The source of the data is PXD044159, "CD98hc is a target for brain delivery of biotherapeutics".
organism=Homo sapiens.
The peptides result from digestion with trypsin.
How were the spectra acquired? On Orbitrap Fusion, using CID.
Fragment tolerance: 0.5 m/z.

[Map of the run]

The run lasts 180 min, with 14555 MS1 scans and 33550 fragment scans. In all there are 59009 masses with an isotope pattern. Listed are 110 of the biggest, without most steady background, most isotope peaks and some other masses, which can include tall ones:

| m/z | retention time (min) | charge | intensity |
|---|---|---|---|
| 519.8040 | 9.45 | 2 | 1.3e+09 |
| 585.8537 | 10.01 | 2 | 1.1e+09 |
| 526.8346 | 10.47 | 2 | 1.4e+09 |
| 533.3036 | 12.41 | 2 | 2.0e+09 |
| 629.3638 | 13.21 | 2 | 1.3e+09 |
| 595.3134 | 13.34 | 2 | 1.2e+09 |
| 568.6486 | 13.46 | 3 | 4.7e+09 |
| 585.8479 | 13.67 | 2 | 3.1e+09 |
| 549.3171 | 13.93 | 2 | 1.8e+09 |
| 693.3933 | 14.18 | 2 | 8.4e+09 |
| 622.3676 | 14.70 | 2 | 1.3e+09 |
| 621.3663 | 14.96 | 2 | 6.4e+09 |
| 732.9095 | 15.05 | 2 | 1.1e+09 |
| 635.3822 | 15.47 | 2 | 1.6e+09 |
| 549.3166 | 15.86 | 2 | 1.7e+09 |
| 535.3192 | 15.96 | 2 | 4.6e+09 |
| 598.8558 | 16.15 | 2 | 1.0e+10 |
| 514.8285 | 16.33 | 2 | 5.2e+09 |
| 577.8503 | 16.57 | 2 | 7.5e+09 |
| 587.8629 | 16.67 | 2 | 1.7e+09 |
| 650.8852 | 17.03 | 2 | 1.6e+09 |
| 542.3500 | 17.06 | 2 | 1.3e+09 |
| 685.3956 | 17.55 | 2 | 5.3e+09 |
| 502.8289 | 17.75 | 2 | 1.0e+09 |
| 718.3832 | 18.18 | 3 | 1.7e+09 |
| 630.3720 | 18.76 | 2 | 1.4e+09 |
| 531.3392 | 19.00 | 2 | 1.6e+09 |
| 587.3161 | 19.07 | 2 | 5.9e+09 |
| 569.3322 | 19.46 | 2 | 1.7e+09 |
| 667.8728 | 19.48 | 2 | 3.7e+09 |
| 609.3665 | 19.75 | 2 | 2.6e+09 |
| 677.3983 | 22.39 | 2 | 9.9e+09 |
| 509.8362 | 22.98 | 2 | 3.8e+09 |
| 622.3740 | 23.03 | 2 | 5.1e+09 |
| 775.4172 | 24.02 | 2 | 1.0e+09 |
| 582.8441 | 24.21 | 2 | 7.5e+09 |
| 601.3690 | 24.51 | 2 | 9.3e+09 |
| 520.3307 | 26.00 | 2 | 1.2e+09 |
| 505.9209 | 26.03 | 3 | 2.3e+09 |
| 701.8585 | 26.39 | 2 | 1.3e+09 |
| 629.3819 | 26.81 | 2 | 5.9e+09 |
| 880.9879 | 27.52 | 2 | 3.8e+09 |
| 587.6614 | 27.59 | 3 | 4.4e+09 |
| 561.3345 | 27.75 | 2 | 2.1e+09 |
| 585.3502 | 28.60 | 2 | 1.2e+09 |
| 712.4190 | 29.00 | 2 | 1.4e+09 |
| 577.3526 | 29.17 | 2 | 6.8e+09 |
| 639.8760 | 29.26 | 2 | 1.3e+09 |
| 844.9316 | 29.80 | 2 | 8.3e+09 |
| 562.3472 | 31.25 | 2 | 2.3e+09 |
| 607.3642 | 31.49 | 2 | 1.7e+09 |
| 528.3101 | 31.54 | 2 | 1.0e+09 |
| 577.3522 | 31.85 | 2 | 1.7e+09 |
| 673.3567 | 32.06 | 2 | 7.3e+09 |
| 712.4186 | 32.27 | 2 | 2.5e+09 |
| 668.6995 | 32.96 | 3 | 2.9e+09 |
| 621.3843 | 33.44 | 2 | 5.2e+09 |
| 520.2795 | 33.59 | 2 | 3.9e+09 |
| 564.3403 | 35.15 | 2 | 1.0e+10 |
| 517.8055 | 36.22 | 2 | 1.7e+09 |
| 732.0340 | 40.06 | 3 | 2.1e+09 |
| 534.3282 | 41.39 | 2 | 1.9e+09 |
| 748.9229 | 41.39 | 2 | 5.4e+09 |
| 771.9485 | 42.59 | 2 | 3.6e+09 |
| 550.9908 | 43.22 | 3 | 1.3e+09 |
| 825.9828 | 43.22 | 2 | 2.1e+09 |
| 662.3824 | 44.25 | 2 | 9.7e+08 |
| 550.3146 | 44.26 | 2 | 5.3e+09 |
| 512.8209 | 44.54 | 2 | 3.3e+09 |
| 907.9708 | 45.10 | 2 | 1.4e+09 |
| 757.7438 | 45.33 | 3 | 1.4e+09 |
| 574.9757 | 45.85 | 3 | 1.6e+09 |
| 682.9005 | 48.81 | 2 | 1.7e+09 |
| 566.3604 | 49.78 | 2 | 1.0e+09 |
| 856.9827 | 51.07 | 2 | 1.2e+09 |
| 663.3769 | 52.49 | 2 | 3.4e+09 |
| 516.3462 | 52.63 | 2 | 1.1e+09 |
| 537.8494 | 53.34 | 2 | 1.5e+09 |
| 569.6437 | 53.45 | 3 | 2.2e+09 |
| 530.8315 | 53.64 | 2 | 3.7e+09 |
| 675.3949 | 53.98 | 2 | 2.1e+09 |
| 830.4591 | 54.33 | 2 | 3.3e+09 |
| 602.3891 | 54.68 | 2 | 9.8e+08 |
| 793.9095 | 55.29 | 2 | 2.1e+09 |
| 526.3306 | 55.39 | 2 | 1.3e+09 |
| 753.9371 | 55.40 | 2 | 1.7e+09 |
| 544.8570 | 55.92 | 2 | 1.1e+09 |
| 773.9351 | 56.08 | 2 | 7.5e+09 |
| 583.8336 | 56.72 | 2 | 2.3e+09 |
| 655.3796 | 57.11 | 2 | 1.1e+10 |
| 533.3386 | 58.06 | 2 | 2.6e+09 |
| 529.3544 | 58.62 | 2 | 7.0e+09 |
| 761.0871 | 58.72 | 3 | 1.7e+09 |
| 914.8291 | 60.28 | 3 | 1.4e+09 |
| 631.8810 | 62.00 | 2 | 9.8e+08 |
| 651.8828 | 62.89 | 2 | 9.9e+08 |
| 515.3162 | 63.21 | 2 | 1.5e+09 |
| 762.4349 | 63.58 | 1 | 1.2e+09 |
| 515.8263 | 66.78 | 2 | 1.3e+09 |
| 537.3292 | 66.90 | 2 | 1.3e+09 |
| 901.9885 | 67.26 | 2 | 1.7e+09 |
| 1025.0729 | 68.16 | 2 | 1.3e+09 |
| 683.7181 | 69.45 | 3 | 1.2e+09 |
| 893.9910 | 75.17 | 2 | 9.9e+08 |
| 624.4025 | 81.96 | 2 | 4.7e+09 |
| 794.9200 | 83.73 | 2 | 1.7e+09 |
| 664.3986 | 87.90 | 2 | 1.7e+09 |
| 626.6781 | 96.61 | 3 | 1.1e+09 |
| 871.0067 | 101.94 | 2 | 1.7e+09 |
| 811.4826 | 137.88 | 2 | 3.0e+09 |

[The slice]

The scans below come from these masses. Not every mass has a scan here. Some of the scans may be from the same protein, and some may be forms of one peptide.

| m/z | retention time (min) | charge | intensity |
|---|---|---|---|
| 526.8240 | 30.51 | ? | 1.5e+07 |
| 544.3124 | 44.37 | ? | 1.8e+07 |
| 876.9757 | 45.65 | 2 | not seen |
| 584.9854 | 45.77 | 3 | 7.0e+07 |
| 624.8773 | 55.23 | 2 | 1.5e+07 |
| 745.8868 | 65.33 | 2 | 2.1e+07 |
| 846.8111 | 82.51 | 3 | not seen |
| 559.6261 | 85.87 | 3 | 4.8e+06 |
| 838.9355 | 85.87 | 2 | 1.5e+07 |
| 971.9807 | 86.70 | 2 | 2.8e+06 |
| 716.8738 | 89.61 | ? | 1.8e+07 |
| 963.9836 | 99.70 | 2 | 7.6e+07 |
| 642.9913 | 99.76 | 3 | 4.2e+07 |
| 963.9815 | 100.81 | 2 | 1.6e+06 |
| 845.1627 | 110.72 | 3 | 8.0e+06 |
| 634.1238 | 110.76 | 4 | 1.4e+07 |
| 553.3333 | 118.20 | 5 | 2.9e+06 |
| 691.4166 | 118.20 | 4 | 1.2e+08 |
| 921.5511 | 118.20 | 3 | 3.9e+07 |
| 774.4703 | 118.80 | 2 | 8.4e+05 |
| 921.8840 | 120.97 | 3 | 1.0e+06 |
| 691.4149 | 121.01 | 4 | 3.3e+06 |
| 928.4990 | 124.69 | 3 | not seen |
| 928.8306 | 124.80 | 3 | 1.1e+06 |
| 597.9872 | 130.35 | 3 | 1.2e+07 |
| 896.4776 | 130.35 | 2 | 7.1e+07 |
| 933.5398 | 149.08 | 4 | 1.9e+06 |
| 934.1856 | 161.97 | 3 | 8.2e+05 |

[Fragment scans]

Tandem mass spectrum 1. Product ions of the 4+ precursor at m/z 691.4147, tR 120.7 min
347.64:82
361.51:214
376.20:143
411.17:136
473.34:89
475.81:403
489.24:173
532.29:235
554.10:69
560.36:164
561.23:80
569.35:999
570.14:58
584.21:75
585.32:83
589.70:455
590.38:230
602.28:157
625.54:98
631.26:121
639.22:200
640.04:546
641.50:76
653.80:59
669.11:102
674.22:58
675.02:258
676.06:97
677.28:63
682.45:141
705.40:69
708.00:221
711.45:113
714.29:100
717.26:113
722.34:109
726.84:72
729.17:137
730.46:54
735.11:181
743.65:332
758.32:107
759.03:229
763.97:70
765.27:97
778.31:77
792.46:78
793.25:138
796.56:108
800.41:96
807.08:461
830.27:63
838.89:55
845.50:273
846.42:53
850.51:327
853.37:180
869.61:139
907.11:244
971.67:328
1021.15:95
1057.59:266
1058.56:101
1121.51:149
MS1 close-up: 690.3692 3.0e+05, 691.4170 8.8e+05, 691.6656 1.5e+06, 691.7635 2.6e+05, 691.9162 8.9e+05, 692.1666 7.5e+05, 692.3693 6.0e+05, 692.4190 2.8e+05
Proposed peptide: (+229.16)-QQVHVELDVAK(+229.16)PDLTAALK(+229.16), 99%
From: Glial fibrillary acidic protein (GFAP, P14136)
Fragment annotation: 376.20 (y1) | 489.24 (y2) | 560.36 (y3) | 845.50 (y6) | 1057.59 (y8) | 708.00 (y9 2+) | 743.65 (y10 2+) | 793.25 (y11 2+) | 850.51 (y12 2+) | 907.11 (y13 2+) | 971.67 (y14 2+) | 1021.15 (y15 2+) | 726.84 (y16 3+) | 585.32 (b3) | 722.34 (b4) | 411.17 (b5 2+) | 475.81 (b6 2+) | 532.29 (b7 2+) | 589.70 (b8 2+) | 639.22 (b9 2+) | 675.02 (b10 2+) | 853.37 (b11 2+) | 569.35 (b11 3+) | 705.40 (b4-NH3) | 561.23 (y3 M+1) | 846.42 (y6 M+1) | 1058.56 (y8 M+1)

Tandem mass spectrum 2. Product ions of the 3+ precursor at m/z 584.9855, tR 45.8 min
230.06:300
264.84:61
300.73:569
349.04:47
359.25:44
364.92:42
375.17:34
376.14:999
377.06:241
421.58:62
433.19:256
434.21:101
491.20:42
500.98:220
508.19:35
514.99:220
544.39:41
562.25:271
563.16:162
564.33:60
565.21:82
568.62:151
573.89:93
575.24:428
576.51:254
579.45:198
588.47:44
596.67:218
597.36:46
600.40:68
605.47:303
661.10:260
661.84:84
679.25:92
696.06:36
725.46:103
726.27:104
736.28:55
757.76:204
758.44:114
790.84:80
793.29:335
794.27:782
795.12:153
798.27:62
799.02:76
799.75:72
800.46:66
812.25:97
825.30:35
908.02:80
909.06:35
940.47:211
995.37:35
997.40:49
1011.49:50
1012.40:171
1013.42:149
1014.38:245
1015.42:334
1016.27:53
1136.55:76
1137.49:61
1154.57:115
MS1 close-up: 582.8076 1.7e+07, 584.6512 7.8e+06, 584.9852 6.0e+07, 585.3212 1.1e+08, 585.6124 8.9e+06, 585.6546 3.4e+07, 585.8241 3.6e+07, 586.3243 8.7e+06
Proposed peptide: (+229.16)-RVDQNWYEGK(+229.16), 99%
From: Sorbin and SH3 domain-containing protein 2 (SORBS2, O94875)
Fragment annotation: 376.14 (y1) | 433.19 (y2) | 562.25 (y3) | 725.46 (y4) | 600.40 (b3) | 300.73 (b3 2+) | 364.92 (b4 2+) | 421.58 (b5 2+) | 514.99 (b6 2+) | 596.67 (b7 2+) | 661.10 (b8 2+) | 359.25 (y1-NH3) | 544.39 (y3-H2O) | 1011.49 (b6-NH3) | 377.06 (y1 M+1) | 434.21 (y2 M+1)

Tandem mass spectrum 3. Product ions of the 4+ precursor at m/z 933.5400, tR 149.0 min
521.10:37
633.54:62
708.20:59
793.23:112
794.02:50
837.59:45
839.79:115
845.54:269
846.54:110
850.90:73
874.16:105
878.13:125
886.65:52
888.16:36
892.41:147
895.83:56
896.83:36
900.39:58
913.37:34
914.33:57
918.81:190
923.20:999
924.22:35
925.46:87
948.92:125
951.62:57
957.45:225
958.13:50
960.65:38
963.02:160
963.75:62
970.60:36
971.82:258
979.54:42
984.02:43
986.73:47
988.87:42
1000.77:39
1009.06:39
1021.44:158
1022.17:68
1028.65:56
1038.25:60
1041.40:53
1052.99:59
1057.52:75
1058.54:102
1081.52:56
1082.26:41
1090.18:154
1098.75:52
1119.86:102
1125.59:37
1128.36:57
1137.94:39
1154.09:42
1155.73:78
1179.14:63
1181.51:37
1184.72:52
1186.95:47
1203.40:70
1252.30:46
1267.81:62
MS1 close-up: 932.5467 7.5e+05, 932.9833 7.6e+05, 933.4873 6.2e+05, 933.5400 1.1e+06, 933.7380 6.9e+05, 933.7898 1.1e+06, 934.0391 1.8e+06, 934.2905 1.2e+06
Proposed peptide: (+229.16)-ELQEQLARQQVHVELDVAK(+229.16)PDLTAALK(+229.16) picked at isotope +1, 20% / (+229.16)-ELQEQLAR(+0.98)QQVHVELDVAK(+229.16)PDLTAALK(+229.16), 20% / (+229.16)-ELQEQLARQ(+0.98)QVHVELDVAK(+229.16)PDLTAALK(+229.16), 10% / (+229.16)-ELQEQLARQQ(+0.98)VHVELDVAK(+229.16)PDLTAALK(+229.16), 10%
From: Glial fibrillary acidic protein (GFAP, P14136), if the peptide is right
Fragment annotation under the best match: 845.54 (y6) | 960.65 (y7) | 793.23 (y11 2+) | 971.82 (y14 2+) | 1021.44 (y15 2+) | 1203.40 (y18 2+) | 970.60 (b6) | 846.54 (y6 M+1)

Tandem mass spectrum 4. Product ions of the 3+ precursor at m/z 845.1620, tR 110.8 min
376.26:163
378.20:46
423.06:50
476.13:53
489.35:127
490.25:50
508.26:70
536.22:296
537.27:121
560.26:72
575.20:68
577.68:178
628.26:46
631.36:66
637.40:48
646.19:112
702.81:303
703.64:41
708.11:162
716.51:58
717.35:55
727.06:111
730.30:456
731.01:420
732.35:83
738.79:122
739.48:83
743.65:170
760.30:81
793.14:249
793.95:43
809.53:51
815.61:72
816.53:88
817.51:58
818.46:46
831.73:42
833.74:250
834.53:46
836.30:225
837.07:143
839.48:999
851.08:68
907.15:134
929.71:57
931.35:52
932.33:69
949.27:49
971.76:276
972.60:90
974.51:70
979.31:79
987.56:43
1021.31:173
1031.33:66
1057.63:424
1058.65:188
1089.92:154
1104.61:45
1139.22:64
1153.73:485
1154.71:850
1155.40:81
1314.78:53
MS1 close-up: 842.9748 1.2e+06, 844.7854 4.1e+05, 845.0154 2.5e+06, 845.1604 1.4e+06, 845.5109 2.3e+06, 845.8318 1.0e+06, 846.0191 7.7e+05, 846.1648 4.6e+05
Against scan 1, the neutral mass is about 229.17 Da lighter. Shared peaks include that scan's y8, y9 2+, y10 2+, y11 2+, y13 2+, y14 2+, y15 2+ and y16 3+. Moved by the same mass, divided by the ion's charge: scan 1's b11 2+ to 738.79.
Proposed peptide: QQVHVELDVAK(+229.16)PDLTAALK(+229.16), 99%
From: Glial fibrillary acidic protein (GFAP, P14136)
Fragment annotation: 376.26 (y1) | 489.35 (y2) | 631.36 (y4) | 732.35 (y5) | 1057.63 (y8) | 708.11 (y9 2+) | 743.65 (y10 2+) | 793.14 (y11 2+) | 907.15 (y13 2+) | 971.76 (y14 2+) | 1021.31 (y15 2+) | 1089.92 (y16 2+) | 727.06 (y16 3+) | 1139.22 (y17 2+) | 949.27 (b8) | 738.79 (b11 2+) | 987.56 (b16 2+) | 476.13 (b4-NH3) | 575.20 (b5-NH3) | 816.53 (b7-H2O) | 730.30 (b11-H2O 2+ or b11-NH3 2+) | 836.30 (b13-H2O 2+ or b13-NH3 2+) | 839.48 (parent-H2O 3+) | 490.25 (y2 M+1) | 1058.65 (y8 M+1)

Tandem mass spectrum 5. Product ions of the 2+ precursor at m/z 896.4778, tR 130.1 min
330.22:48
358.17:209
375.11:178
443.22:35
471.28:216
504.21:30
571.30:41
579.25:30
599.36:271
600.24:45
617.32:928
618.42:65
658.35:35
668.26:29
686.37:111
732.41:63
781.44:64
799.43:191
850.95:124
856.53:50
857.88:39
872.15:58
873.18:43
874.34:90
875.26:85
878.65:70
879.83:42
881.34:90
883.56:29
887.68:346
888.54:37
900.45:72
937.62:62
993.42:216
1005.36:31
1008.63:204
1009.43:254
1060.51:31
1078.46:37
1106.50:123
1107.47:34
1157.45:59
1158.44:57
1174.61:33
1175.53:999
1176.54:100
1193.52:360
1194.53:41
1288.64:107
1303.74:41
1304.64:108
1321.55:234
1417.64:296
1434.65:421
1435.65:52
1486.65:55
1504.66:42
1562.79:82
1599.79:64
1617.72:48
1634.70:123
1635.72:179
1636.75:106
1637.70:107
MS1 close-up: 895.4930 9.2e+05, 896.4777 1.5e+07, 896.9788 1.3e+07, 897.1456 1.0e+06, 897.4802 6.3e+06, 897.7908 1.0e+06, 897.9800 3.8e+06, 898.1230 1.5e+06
Proposed peptide: (+229.16)-QLQSLTC(+57.02)DLESLR, 99%
From: Glial fibrillary acidic protein (GFAP, P14136)
Fragment annotation: 375.11 (y3) | 504.21 (y4) | 617.32 (y5) | 732.41 (y6) | 993.42 (y8) | 1106.50 (y9) | 1193.52 (y10) | 1321.55 (y11) | 1434.65 (y12) | 358.17 (b1) | 471.28 (b2) | 599.36 (b3) | 686.37 (b4) | 799.43 (b5) | 900.45 (b6) | 1060.51 (b7) | 1175.53 (b8) | 1288.64 (b9) | 1417.64 (b10) | 1504.66 (b11) | 1617.72 (b12) | 874.34 (y7-H2O) | 1304.64 (y11-NH3) | 668.26 (b4-H2O) | 781.44 (b5-H2O) | 883.56 (b6-NH3) | 1157.45 (b8-H2O) | 1486.65 (b11-H2O) | 1599.79 (b12-H2O) | 330.22 (a1) | 443.22 (a2) | 571.30 (a3) | 658.35 (a4) | 887.68 (parent-H2O 2+) | 618.42 (y5 M+1) | 1107.47 (y9 M+1) | 1194.53 (y10 M+1) | 1435.65 (y12 M+1)

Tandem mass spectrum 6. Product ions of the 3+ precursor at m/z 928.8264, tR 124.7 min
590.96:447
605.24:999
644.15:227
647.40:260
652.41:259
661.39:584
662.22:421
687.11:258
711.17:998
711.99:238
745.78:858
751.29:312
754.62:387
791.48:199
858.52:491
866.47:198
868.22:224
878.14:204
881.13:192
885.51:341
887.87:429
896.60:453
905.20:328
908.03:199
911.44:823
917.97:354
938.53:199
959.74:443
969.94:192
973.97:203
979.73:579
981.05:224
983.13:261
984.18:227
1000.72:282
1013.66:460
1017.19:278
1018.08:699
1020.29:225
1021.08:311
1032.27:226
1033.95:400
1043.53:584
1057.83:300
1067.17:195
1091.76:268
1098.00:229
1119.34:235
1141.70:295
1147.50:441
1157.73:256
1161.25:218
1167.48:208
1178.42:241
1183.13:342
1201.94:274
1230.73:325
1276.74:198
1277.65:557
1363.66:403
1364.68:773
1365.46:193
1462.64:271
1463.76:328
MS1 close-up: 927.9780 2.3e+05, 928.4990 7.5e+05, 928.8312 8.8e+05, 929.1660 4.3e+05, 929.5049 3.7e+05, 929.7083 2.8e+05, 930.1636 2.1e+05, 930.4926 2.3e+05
Proposed peptide: (+229.16)-FVHSEN(+0.98)QHLVSPEALDFLDK(+229.16), 50% / (+229.16)-FVHSENQ(+0.98)HLVSPEALDFLDK(+229.16), 35%
The site of the modification is ambiguous.
From: Casein kinase II subunit alpha (CSNK2A1, P68400) (or a close relative)
Fragment annotation under the best match: 751.29 (y4) | 866.47 (y5) | 979.73 (y6) | 1276.74 (y9) | 1363.66 (y10) | 1462.64 (y11) | 1043.53 (y16 2+) | 605.24 (b8 2+) | 868.22 (b13 2+) | 1147.50 (b18 2+)

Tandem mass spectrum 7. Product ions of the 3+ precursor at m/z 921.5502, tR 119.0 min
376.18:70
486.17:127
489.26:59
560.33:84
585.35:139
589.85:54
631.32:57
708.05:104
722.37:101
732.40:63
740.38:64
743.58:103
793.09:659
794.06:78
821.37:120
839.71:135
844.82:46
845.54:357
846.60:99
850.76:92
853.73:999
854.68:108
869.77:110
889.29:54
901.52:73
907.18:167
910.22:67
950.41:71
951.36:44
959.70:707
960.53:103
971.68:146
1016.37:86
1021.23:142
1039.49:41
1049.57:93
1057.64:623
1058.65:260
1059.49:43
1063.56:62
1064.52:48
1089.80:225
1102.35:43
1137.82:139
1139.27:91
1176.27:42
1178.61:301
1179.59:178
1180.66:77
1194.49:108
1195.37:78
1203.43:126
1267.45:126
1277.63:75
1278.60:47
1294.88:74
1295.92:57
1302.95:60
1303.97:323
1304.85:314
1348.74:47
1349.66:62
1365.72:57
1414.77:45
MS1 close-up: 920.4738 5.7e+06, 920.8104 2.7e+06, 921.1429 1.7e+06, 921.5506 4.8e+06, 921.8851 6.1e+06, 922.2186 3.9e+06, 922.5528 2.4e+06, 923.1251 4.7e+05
Same neutral mass as scan 1, in a different charge state, but 2 min earlier. The peaks in common include scan 1's y8, y9 2+, y10 2+, y11 2+, y12 2+, y13 2+, y14 2+ and y15 2+.
Proposed peptide: (+229.16)-QQVHVELDVAK(+229.16)PDLTAALK(+229.16), 99%
From: Glial fibrillary acidic protein (GFAP, P14136)
Fragment annotation: 376.18 (y1) | 489.26 (y2) | 560.33 (y3) | 631.32 (y4) | 732.40 (y5) | 845.54 (y6) | 960.53 (y7) | 1057.64 (y8) | 1414.77 (y9) | 708.05 (y9 2+) | 743.58 (y10 2+) | 793.09 (y11 2+) | 850.76 (y12 2+) | 907.18 (y13 2+) | 971.68 (y14 2+) | 1021.23 (y15 2+) | 1089.80 (y16 2+) | 1139.27 (y17 2+) | 1203.43 (y18 2+) | 486.17 (b2) | 585.35 (b3) | 722.37 (b4) | 821.37 (b5) | 950.41 (b6) | 1063.56 (b7) | 1178.61 (b8) | 589.85 (b8 2+) | 1277.63 (b9) | 1348.74 (b10) | 853.73 (b11 2+) | 959.70 (b13 2+) | 1016.37 (b14 2+) | 1102.35 (b16 2+) | 1137.82 (b17 2+) | 1194.49 (b18 2+ or y18-H2O 2+) | 846.60 (y6 M+1) | 951.36 (b6 M+1) | 1058.65 (y8 M+1) | 1064.52 (b7 M+1) | 1179.59 (b8 M+1) | 1278.60 (b9 M+1)

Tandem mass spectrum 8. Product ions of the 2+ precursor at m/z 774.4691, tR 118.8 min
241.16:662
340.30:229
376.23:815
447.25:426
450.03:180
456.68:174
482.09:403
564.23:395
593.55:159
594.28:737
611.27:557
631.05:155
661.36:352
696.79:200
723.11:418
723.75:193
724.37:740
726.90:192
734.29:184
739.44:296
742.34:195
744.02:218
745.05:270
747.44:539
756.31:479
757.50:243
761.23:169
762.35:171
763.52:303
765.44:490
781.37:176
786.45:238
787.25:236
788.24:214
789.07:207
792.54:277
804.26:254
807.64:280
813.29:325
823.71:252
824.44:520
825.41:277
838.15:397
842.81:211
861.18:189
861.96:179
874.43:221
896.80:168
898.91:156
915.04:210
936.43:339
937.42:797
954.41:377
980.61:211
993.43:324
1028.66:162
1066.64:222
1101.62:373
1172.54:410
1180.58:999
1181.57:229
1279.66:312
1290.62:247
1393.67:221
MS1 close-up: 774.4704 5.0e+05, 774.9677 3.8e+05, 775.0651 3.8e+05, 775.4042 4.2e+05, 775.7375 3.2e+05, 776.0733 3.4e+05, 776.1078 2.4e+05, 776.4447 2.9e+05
Proposed peptide: (+229.16)-HPFIVNHPK(+229.16) picked at isotope +1, 70%
From: Double-stranded RNA-specific adenosine deaminase (ADAR, P55265), if the peptide is right
Fragment annotation: 376.23 (y1) | 724.37 (y4) | 936.43 (y6) | 1180.58 (y8) | 611.27 (b3) | 937.42 (b6) | 1066.64 (y7-NH3) | 765.44 (parent-H2O 2+) | 1181.57 (y8 M+1)

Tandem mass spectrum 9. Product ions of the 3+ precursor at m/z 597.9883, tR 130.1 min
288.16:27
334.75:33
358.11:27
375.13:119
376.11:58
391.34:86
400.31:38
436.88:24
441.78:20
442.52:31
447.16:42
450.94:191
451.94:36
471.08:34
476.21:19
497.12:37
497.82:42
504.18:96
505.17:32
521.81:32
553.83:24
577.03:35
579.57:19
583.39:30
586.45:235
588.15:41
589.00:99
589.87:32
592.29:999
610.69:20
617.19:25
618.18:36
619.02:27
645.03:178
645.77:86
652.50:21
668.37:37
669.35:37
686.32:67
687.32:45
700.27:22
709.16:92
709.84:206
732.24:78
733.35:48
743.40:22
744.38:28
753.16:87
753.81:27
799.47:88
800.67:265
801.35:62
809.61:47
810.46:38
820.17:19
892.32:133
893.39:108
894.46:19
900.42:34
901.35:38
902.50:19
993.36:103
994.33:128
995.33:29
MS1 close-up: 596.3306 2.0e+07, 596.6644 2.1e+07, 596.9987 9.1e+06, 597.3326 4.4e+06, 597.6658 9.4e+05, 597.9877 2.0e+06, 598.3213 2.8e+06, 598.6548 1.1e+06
Same neutral mass as scan 5, in a different charge state and at about the same time. Shared peaks include scan 5's b4, b5, b6, y3, y4, y5, y6 and y8.
Proposed peptide: (+229.16)-QLQSLTC(+57.02)DLESLR, 99%
From: Glial fibrillary acidic protein (GFAP, P14136)
Fragment annotation: 288.16 (y2) | 375.13 (y3) | 504.18 (y4) | 617.19 (y5) | 732.24 (y6) | 892.32 (y7) | 993.36 (y8) | 497.12 (y8 2+) | 553.83 (y9 2+) | 686.32 (b4) | 799.47 (b5) | 900.42 (b6) | 450.94 (b6 2+) | 645.03 (b9 2+) | 753.16 (b11 2+) | 592.29 (parent-H2O 3+) | 505.17 (y4 M+1) | 733.35 (y6 M+1)

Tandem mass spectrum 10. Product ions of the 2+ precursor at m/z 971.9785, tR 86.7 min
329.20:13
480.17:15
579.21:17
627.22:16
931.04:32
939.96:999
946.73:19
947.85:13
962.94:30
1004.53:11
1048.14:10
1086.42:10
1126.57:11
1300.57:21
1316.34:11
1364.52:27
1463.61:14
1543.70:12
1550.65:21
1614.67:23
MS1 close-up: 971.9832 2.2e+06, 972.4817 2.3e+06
Proposed peptide: (+229.16)-SYVSSGEM(+15.99)MVGGLAPGR, 80% / (+229.16)-SYVSSGEMM(+15.99)VGGLAPGR, 10%
The site of the modification is ambiguous.
From: Glial fibrillary acidic protein (GFAP, P14136)
Fragment annotation under the best match: 329.20 (y3) | 627.22 (y7) | 1364.52 (y14) | 1463.61 (y15) | 480.17 (b2) | 579.21 (b3) | 1086.42 (b8) | 1543.70 (b13) | 1614.67 (b14) | 962.94 (parent-H2O 2+)

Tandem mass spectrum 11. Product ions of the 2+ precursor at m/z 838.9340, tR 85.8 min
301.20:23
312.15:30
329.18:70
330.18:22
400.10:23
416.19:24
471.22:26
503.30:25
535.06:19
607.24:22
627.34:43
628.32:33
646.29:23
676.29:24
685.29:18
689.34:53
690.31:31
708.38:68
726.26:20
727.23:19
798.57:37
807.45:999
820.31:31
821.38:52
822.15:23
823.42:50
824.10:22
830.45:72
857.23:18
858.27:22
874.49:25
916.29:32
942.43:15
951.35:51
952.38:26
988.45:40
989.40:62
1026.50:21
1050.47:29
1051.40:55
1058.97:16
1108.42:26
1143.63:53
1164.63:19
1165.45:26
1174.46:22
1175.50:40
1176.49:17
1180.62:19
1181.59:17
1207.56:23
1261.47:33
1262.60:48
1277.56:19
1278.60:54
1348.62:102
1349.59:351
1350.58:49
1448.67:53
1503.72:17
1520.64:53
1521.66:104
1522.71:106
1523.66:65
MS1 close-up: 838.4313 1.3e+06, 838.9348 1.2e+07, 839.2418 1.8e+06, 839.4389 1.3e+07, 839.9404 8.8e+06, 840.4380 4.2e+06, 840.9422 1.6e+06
Proposed peptide: (+229.16)-VSSGEMMVGGLAPGR, 99%
From: Glial fibrillary acidic protein (GFAP, P14136)
Fragment annotation: 400.10 (y4) | 627.34 (y7) | 988.45 (y10) | 1174.46 (y12) | 1261.47 (y13) | 416.19 (b2) | 503.30 (b3) | 689.34 (b5) | 820.31 (b6) | 951.35 (b7) | 1050.47 (b8) | 1277.56 (b11) | 312.15 (y3-NH3) | 708.38 (y8-H2O) | 301.20 (a1) | 1348.62 (y14 or b12) | 690.31 (b5 M+1) | 952.38 (b7 M+1)

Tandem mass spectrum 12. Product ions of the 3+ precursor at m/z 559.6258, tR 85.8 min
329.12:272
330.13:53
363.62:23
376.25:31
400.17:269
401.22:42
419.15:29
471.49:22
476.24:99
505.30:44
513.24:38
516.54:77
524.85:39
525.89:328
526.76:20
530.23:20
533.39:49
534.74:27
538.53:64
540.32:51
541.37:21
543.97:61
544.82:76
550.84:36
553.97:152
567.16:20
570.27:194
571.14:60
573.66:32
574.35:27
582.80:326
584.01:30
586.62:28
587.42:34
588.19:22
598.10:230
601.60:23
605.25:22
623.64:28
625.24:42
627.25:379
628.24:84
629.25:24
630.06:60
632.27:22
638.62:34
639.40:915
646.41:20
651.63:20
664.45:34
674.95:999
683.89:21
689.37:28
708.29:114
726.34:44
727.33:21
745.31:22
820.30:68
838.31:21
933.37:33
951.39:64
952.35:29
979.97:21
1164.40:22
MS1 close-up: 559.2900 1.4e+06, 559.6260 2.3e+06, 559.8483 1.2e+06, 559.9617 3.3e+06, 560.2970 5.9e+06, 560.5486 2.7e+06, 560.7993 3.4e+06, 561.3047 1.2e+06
Same neutral mass as scan 11, at another charge and at about the same time. Recurring here: that scan's b5, b6, b7, y4 and y7.
Proposed peptide: (+229.16)-VSSGEMMVGGLAPGR, 99%
From: Glial fibrillary acidic protein (GFAP, P14136)
Fragment annotation: 400.17 (y4) | 513.24 (y5) | 570.27 (y6) | 627.25 (y7) | 726.34 (y8) | 363.62 (y8 2+) | 689.37 (b5) | 820.30 (b6) | 951.39 (b7) | 476.24 (b7 2+) | 525.89 (b8 2+) | 1164.40 (b10) | 582.80 (b10 2+) | 639.40 (b11 2+) | 933.37 (b7-H2O) | 329.12 (y3 or b1) | 674.95 (y14 2+ or b12 2+) | 401.22 (y4 M+1) | 571.14 (y6 M+1) | 628.24 (y7 M+1) | 727.33 (y8 M+1) | 952.35 (b7 M+1)

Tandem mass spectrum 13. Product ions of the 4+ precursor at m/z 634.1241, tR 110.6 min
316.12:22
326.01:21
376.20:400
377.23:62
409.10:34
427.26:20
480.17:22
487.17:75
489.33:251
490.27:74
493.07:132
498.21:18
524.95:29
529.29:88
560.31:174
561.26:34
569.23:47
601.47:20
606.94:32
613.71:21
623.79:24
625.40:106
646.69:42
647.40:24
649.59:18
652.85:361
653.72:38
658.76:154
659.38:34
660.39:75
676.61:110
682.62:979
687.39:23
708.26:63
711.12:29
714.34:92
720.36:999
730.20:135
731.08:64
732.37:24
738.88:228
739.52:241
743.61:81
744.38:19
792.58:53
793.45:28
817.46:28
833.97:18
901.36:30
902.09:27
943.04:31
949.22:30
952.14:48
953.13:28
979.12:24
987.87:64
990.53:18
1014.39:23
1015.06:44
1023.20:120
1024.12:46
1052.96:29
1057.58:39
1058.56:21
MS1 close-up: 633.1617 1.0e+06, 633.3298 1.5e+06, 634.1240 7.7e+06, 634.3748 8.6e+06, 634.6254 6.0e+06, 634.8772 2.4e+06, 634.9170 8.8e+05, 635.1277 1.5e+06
The same neutral mass as scan 4, at another charge and at about the same time. Recurring here: that scan's b11 2+, y1, y2, y5, y8 and y10 2+.
Proposed peptide: QQVHVELDVAK(+229.16)PDLTAALK(+229.16), 99%
From: Glial fibrillary acidic protein (GFAP, P14136)
Fragment annotation: 376.20 (y1) | 489.33 (y2) | 732.37 (y5) | 1057.58 (y8) | 743.61 (y10 2+) | 738.88 (b11 2+) | 952.14 (b15 2+) | 658.76 (b16 3+) | 1023.20 (b17 2+) | 682.62 (b17 3+) | 720.36 (b18 3+) | 652.85 (b16-H2O 3+) | 493.07 (b4 or b11 3+) | 529.29 (y8 2+ or y11 3+) | 560.31 (y3 or b10 2+) | 714.34 (y5-H2O or b18-H2O 3+) | 730.20 (b11-H2O 2+ or b11-NH3 2+) | 377.23 (y1 M+1) | 490.27 (y2 M+1) | 1058.56 (y8 M+1)

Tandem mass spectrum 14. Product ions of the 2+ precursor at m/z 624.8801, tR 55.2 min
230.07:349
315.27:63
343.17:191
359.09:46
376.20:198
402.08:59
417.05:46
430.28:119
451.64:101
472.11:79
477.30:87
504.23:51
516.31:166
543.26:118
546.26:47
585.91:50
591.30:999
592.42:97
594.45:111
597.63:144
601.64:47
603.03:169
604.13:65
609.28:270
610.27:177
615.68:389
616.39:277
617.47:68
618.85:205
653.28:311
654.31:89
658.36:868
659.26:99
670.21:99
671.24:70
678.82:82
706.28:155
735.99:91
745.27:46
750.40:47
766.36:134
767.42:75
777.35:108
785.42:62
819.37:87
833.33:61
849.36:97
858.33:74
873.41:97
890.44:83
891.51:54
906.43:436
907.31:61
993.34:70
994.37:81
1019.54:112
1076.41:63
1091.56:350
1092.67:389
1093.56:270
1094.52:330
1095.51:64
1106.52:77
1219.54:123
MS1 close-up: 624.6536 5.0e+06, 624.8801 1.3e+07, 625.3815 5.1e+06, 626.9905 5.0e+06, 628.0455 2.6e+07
Proposed peptide: (+229.16)-LSLDNTK(+229.16), 99%
From: Reticulon-4 (RTN4, Q9NQC3)
Fragment annotation: 376.20 (y1) | 477.30 (y2) | 591.30 (y3) | 706.28 (y4) | 819.37 (y5) | 906.43 (y6) | 343.17 (b1) | 430.28 (b2) | 543.26 (b3) | 658.36 (b4) | 873.41 (b6) | 359.09 (y1-NH3) | 315.27 (a1) | 615.68 (parent-H2O 2+) | 592.42 (y3 M+1) | 659.26 (b4 M+1) | 907.31 (y6 M+1)

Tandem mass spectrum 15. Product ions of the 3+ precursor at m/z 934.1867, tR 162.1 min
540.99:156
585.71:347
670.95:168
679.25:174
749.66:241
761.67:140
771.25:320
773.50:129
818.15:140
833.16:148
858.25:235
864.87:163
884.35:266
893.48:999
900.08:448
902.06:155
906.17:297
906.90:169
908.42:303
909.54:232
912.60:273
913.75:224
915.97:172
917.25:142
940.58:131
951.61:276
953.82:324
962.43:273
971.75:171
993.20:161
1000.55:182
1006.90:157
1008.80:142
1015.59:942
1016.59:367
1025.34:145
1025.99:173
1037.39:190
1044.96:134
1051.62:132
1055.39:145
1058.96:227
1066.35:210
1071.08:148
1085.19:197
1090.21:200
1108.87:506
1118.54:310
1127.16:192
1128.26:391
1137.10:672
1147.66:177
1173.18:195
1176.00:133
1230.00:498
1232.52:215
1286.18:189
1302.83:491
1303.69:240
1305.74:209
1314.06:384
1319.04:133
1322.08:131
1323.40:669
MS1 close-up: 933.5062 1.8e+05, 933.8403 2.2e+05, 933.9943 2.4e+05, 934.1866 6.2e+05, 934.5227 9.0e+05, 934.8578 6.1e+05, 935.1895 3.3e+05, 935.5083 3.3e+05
Proposed peptide: (+229.16)-LLEGEEN(+0.98)RITIPVQTFSNLQIR, 30%
From: Glial fibrillary acidic protein (GFAP, P14136), if the peptide is right
Fragment annotation: 1302.83 (y11) | 893.48 (y15 2+) | 1108.87 (y19 2+) | 1173.18 (y20 2+) | 1230.00 (y21 2+) | 1137.10 (b18 2+) | 1314.06 (b21 2+) | 953.82 (b15-H2O 2+) | 1015.59 (b7 or y17 2+) | 1303.69 (y11 M+1)

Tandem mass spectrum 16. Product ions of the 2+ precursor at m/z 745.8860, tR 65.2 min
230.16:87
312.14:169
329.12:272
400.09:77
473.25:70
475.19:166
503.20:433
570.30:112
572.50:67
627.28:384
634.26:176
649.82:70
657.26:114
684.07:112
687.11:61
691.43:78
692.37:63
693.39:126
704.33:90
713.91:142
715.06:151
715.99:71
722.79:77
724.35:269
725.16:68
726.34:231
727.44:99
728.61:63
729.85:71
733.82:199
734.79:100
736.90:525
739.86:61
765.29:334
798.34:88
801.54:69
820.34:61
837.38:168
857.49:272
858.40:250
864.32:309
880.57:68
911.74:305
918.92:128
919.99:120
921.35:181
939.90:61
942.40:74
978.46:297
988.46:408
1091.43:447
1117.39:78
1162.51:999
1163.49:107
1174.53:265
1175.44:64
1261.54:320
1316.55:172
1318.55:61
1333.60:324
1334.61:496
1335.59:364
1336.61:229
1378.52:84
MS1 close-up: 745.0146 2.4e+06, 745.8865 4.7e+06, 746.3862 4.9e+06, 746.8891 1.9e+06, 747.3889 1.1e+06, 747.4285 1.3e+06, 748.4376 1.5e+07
Compared with scan 11, this peptide measures about 186.10 Da lighter. Shared peaks include that scan's y4, y7, y10 and y12. Moved by the same mass: scan 11's b5 to 503.20 (b3 here), b6 to 634.26 (b4 here), b7 to 765.29 (b5 here), b8 to 864.32 (b6 here), b11 to 1091.43 (b9 here).
Proposed peptide: (+229.16)-SGEMMVGGLAPGR, 99%
From: Glial fibrillary acidic protein (GFAP, P14136)
Fragment annotation: 329.12 (y3) | 400.09 (y4) | 570.30 (y6) | 627.28 (y7) | 726.34 (y8) | 857.49 (y9) | 988.46 (y10) | 1117.39 (y11) | 1174.53 (y12) | 503.20 (b3) | 634.26 (b4) | 765.29 (b5) | 864.32 (b6) | 921.35 (b7) | 978.46 (b8) | 1091.43 (b9) | 1162.51 (b10) | 1316.55 (b12) | 312.14 (y3-NH3) | 475.19 (a3) | 736.90 (parent-H2O 2+) | 727.44 (y8 M+1) | 1163.49 (b10 M+1) | 1175.44 (y12 M+1)

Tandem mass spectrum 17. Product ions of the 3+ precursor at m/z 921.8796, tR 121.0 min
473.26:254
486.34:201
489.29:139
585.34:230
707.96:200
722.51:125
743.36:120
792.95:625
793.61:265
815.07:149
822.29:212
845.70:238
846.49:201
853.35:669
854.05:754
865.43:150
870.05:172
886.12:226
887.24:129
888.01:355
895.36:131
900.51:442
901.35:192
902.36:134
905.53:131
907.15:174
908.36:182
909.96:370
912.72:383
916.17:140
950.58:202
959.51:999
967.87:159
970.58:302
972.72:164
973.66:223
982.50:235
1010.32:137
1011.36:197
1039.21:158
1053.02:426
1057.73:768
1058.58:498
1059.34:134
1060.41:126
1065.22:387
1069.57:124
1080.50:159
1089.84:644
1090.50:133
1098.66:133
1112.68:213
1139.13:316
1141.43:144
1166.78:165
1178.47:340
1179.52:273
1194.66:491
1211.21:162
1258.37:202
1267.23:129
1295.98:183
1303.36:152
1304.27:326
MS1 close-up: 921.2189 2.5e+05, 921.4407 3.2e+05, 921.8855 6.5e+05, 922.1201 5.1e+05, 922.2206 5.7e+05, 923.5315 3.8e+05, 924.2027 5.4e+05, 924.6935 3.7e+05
Proposed peptide: (+229.16)-QQVHVELDVAK(+229.16)PDLTAALK(+229.16) picked at isotope +1, 85%
From: Glial fibrillary acidic protein (GFAP, P14136)
Fragment annotation: 489.29 (y2) | 845.70 (y6) | 1057.73 (y8) | 707.96 (y9 2+) | 743.36 (y10 2+) | 792.95 (y11 2+) | 907.15 (y13 2+) | 1089.84 (y16 2+) | 1139.13 (y17 2+) | 486.34 (b2) | 585.34 (b3) | 722.51 (b4) | 950.58 (b6) | 1178.47 (b8) | 853.35 (b11 2+) | 959.51 (b13 2+) | 1194.66 (b18 2+) | 1058.58 (y8 M+1) | 1179.52 (b8 M+1)

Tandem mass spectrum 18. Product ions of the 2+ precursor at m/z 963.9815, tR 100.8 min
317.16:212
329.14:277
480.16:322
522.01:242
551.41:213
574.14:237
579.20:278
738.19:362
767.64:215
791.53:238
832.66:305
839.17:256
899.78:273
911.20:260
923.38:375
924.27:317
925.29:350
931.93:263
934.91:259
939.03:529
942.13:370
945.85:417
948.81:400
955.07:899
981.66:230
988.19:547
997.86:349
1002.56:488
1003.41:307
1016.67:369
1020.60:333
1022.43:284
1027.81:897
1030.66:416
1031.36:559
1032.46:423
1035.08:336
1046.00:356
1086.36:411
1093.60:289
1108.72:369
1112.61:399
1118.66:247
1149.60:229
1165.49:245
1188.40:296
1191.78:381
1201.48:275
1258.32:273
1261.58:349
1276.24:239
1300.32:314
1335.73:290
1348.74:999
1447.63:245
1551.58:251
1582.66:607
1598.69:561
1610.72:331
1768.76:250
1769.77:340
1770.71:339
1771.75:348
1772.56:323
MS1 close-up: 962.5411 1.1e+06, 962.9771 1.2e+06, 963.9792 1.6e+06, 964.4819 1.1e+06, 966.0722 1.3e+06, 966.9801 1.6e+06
Relative to scan 11, the neutral mass is about 250.10 Da heavier. Recurring here: that scan's y10 and y13. Shifted by that mass: that scan's b7 to 1201.48 (b9 here).
Proposed peptide: (+229.16)-SYVSSGEMMVGGLAPGR, 99%
From: Glial fibrillary acidic protein (GFAP, P14136)
Fragment annotation: 329.14 (y3) | 988.19 (y10) | 1261.58 (y13) | 1348.74 (y14) | 1447.63 (y15) | 1610.72 (y16) | 317.16 (b1) | 480.16 (b2) | 579.20 (b3) | 1201.48 (b9) | 1598.69 (b14) | 551.41 (a3) | 955.07 (parent-H2O 2+)

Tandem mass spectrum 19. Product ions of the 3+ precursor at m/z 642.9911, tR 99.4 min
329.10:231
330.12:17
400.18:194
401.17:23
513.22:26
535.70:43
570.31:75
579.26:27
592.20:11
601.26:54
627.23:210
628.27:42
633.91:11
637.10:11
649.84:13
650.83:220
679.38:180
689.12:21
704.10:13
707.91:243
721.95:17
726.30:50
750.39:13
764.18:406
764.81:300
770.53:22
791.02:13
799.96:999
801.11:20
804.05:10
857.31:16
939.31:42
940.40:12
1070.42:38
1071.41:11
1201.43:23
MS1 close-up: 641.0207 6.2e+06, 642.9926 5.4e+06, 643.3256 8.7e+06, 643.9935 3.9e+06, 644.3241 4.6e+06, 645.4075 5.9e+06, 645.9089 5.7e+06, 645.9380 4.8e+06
The same neutral mass as scan 18, at another charge. Shared peaks include that scan's b3, b9 and y3.
Proposed peptide: (+229.16)-SYVSSGEMMVGGLAPGR, 99%
From: Glial fibrillary acidic protein (GFAP, P14136)
Fragment annotation: 329.10 (y3) | 400.18 (y4) | 513.22 (y5) | 570.31 (y6) | 627.23 (y7) | 726.30 (y8) | 579.26 (b3) | 939.31 (b7) | 1070.42 (b8) | 535.70 (b8 2+) | 1201.43 (b9) | 601.26 (b9 2+) | 650.83 (b10 2+) | 679.38 (b11 2+) | 707.91 (b12 2+) | 764.18 (b13 2+) | 799.96 (b14 2+) | 401.17 (y4 M+1) | 628.27 (y7 M+1) | 940.40 (b7 M+1) | 1071.41 (b8 M+1)

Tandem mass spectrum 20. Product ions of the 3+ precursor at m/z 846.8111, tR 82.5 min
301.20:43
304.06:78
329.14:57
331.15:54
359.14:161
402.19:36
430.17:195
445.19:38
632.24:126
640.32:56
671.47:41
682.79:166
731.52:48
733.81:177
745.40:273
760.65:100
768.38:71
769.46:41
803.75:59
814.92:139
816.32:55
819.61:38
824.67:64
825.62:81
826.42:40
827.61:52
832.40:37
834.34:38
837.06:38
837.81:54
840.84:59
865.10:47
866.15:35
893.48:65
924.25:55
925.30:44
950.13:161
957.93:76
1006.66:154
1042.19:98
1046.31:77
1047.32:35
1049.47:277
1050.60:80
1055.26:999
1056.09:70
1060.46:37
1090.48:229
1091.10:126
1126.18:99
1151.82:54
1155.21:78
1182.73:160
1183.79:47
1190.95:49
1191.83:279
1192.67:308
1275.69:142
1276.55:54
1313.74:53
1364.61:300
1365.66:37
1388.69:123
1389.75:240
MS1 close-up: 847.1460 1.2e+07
Proposed peptide: (+229.16)-EAPPPSVVTRPEPQALPSPAIR, 99%
From: Probable ATP-dependent RNA helicase DDX17 (DDX17, Q92841)
Fragment annotation: 640.32 (y6) | 1049.47 (y10) | 1275.69 (y12) | 816.32 (y15 2+) | 957.93 (y18 2+) | 1055.26 (y20 2+) | 430.17 (b2) | 632.24 (b10 2+) | 745.40 (b12 2+) | 893.48 (b15 2+) | 950.13 (b16 2+) | 1042.19 (b18 2+) | 1126.18 (b20 2+) | 1182.73 (b21 2+) | 331.15 (a1) | 402.19 (a2) | 359.14 (y3 or b1) | 1006.66 (y19 2+ or b8) | 1090.48 (y21 2+ or b19 2+) | 1050.60 (y10 M+1) | 1276.55 (y12 M+1)

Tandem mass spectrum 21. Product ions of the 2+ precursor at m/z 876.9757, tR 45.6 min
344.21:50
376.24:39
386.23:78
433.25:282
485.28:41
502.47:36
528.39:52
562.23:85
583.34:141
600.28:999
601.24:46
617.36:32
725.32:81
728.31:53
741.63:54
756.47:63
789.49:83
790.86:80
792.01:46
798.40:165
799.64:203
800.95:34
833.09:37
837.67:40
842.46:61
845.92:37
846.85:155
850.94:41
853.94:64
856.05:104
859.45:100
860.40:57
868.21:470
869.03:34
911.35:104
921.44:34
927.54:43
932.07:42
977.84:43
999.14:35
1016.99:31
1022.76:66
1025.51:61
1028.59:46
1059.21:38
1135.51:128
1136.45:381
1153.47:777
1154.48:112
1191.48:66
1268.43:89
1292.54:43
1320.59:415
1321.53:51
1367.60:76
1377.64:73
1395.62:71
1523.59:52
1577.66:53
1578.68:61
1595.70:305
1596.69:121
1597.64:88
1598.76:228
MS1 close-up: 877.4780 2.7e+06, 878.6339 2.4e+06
The same neutral mass as scan 2, at another charge and at about the same time. Shared peaks include scan 2's b3, y1, y2, y3 and y4.
Proposed peptide: (+229.16)-RVDQNWYEGK(+229.16), 99%
From: Sorbin and SH3 domain-containing protein 2 (SORBS2, O94875)
Fragment annotation: 376.24 (y1) | 433.25 (y2) | 562.23 (y3) | 725.32 (y4) | 911.35 (y5) | 1025.51 (y6) | 1153.47 (y7) | 1268.43 (y8) | 1367.60 (y9) | 386.23 (b1) | 485.28 (b2) | 600.28 (b3) | 728.31 (b4) | 842.46 (b5) | 1028.59 (b6) | 1191.48 (b7) | 1320.59 (b8) | 1377.64 (b9) | 1135.51 (y7-H2O) | 1136.45 (y7-NH3) | 583.34 (b3-NH3) | 1292.54 (a8) | 868.21 (parent-H2O 2+) | 601.24 (b3 M+1) | 1154.48 (y7 M+1) | 1321.53 (b8 M+1)

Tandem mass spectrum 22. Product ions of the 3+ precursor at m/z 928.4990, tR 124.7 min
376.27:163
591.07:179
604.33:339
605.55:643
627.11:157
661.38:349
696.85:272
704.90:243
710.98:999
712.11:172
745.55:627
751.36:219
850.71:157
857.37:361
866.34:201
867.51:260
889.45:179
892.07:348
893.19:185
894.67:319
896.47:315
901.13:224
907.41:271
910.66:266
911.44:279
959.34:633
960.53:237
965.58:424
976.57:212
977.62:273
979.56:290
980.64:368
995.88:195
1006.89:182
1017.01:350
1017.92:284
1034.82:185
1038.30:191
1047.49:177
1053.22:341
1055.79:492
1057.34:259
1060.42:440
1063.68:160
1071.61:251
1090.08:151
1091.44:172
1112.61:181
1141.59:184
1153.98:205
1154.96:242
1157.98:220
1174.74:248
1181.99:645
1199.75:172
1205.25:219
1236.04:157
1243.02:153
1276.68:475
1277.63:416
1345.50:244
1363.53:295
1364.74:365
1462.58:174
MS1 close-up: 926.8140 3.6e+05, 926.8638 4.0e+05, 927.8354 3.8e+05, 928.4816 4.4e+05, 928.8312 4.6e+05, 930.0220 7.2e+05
Proposed peptide: (+229.16)-FVHSENQHLVSPEALDFLDK(+229.16), 99%
From: Casein kinase II subunit alpha (CSNK2A1, P68400) (or a close relative)
Fragment annotation: 376.27 (y1) | 604.33 (y3) | 751.36 (y4) | 866.34 (y5) | 979.56 (y6) | 1276.68 (y9) | 1363.53 (y10) | 1462.58 (y11) | 857.37 (y13 2+) | 1154.96 (y18 2+) | 1071.61 (b7) | 661.38 (b9 2+) | 710.98 (b10 2+) | 867.51 (b13 2+) | 959.34 (b15 2+) | 1017.01 (b16 2+) | 745.55 (b11-H2O 2+) | 1277.63 (y9 M+1)

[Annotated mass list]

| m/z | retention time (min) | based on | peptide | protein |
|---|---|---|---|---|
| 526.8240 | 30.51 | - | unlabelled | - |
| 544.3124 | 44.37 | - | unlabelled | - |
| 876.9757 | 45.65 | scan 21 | (+229.16)-RVDQNWYEGK(+229.16) | SORBS2 |
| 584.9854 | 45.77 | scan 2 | (+229.16)-RVDQNWYEGK(+229.16) | SORBS2 |
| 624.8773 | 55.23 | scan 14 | (+229.16)-LSLDNTK(+229.16) | RTN4 |
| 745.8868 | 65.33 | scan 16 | (+229.16)-SGEMMVGGLAPGR | GFAP |
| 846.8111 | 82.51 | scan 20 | (+229.16)-EAPPPSVVTRPEPQALPSPAIR | DDX17 |
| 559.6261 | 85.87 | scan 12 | (+229.16)-VSSGEMMVGGLAPGR | GFAP |
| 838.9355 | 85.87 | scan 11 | (+229.16)-VSSGEMMVGGLAPGR | GFAP |
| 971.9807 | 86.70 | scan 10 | (+229.16)-SYVSSGEM(+15.99)MVGGLAPGR (site uncertain) | GFAP |
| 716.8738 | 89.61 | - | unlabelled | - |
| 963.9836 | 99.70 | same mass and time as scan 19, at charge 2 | (+229.16)-SYVSSGEMMVGGLAPGR | GFAP |
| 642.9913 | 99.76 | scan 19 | (+229.16)-SYVSSGEMMVGGLAPGR | GFAP |
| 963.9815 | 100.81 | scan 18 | (+229.16)-SYVSSGEMMVGGLAPGR | GFAP |
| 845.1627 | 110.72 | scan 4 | QQVHVELDVAK(+229.16)PDLTAALK(+229.16) | GFAP |
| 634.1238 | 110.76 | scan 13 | QQVHVELDVAK(+229.16)PDLTAALK(+229.16) | GFAP |
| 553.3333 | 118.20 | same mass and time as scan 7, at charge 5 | (+229.16)-QQVHVELDVAK(+229.16)PDLTAALK(+229.16) | GFAP |
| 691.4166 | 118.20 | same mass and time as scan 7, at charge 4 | (+229.16)-QQVHVELDVAK(+229.16)PDLTAALK(+229.16) | GFAP |
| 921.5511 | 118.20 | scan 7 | (+229.16)-QQVHVELDVAK(+229.16)PDLTAALK(+229.16) | GFAP |
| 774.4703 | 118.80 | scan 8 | (+229.16)-HPFIVNHPK(+229.16) picked at isotope +1 (uncertain) | ADAR, if the peptide is right |
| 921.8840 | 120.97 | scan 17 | (+229.16)-QQVHVELDVAK(+229.16)PDLTAALK(+229.16) picked at isotope +1 | GFAP |
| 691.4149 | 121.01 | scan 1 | (+229.16)-QQVHVELDVAK(+229.16)PDLTAALK(+229.16) | GFAP |
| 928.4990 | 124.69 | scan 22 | (+229.16)-FVHSENQHLVSPEALDFLDK(+229.16) | CSNK2A1 (or a close relative) |
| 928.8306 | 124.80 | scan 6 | (+229.16)-FVHSEN(+0.98)QHLVSPEALDFLDK(+229.16) (site uncertain) | CSNK2A1 (or a close relative) |
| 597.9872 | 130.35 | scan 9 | (+229.16)-QLQSLTC(+57.02)DLESLR | GFAP |
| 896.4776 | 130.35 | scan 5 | (+229.16)-QLQSLTC(+57.02)DLESLR | GFAP |
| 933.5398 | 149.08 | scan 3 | (+229.16)-ELQEQLARQQVHVELDVAK(+229.16)PDLTAALK(+229.16) picked at isotope +1 (only a guess) | GFAP, if the peptide is right |
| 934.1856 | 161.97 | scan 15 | (+229.16)-LLEGEEN(+0.98)RITIPVQTFSNLQIR (only a guess) | GFAP, if the peptide is right |

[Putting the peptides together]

- Scans 1, 4, 5, 7, 9, 10, 11, 12, 13, 16, 17, 18 and 19: 5 peptides of Glial fibrillary acidic protein (GFAP, P14136). These scans cover residues 13-29, 218-236 and 288-300 of its 432 residues. Scans 3 and 15 may belong here too.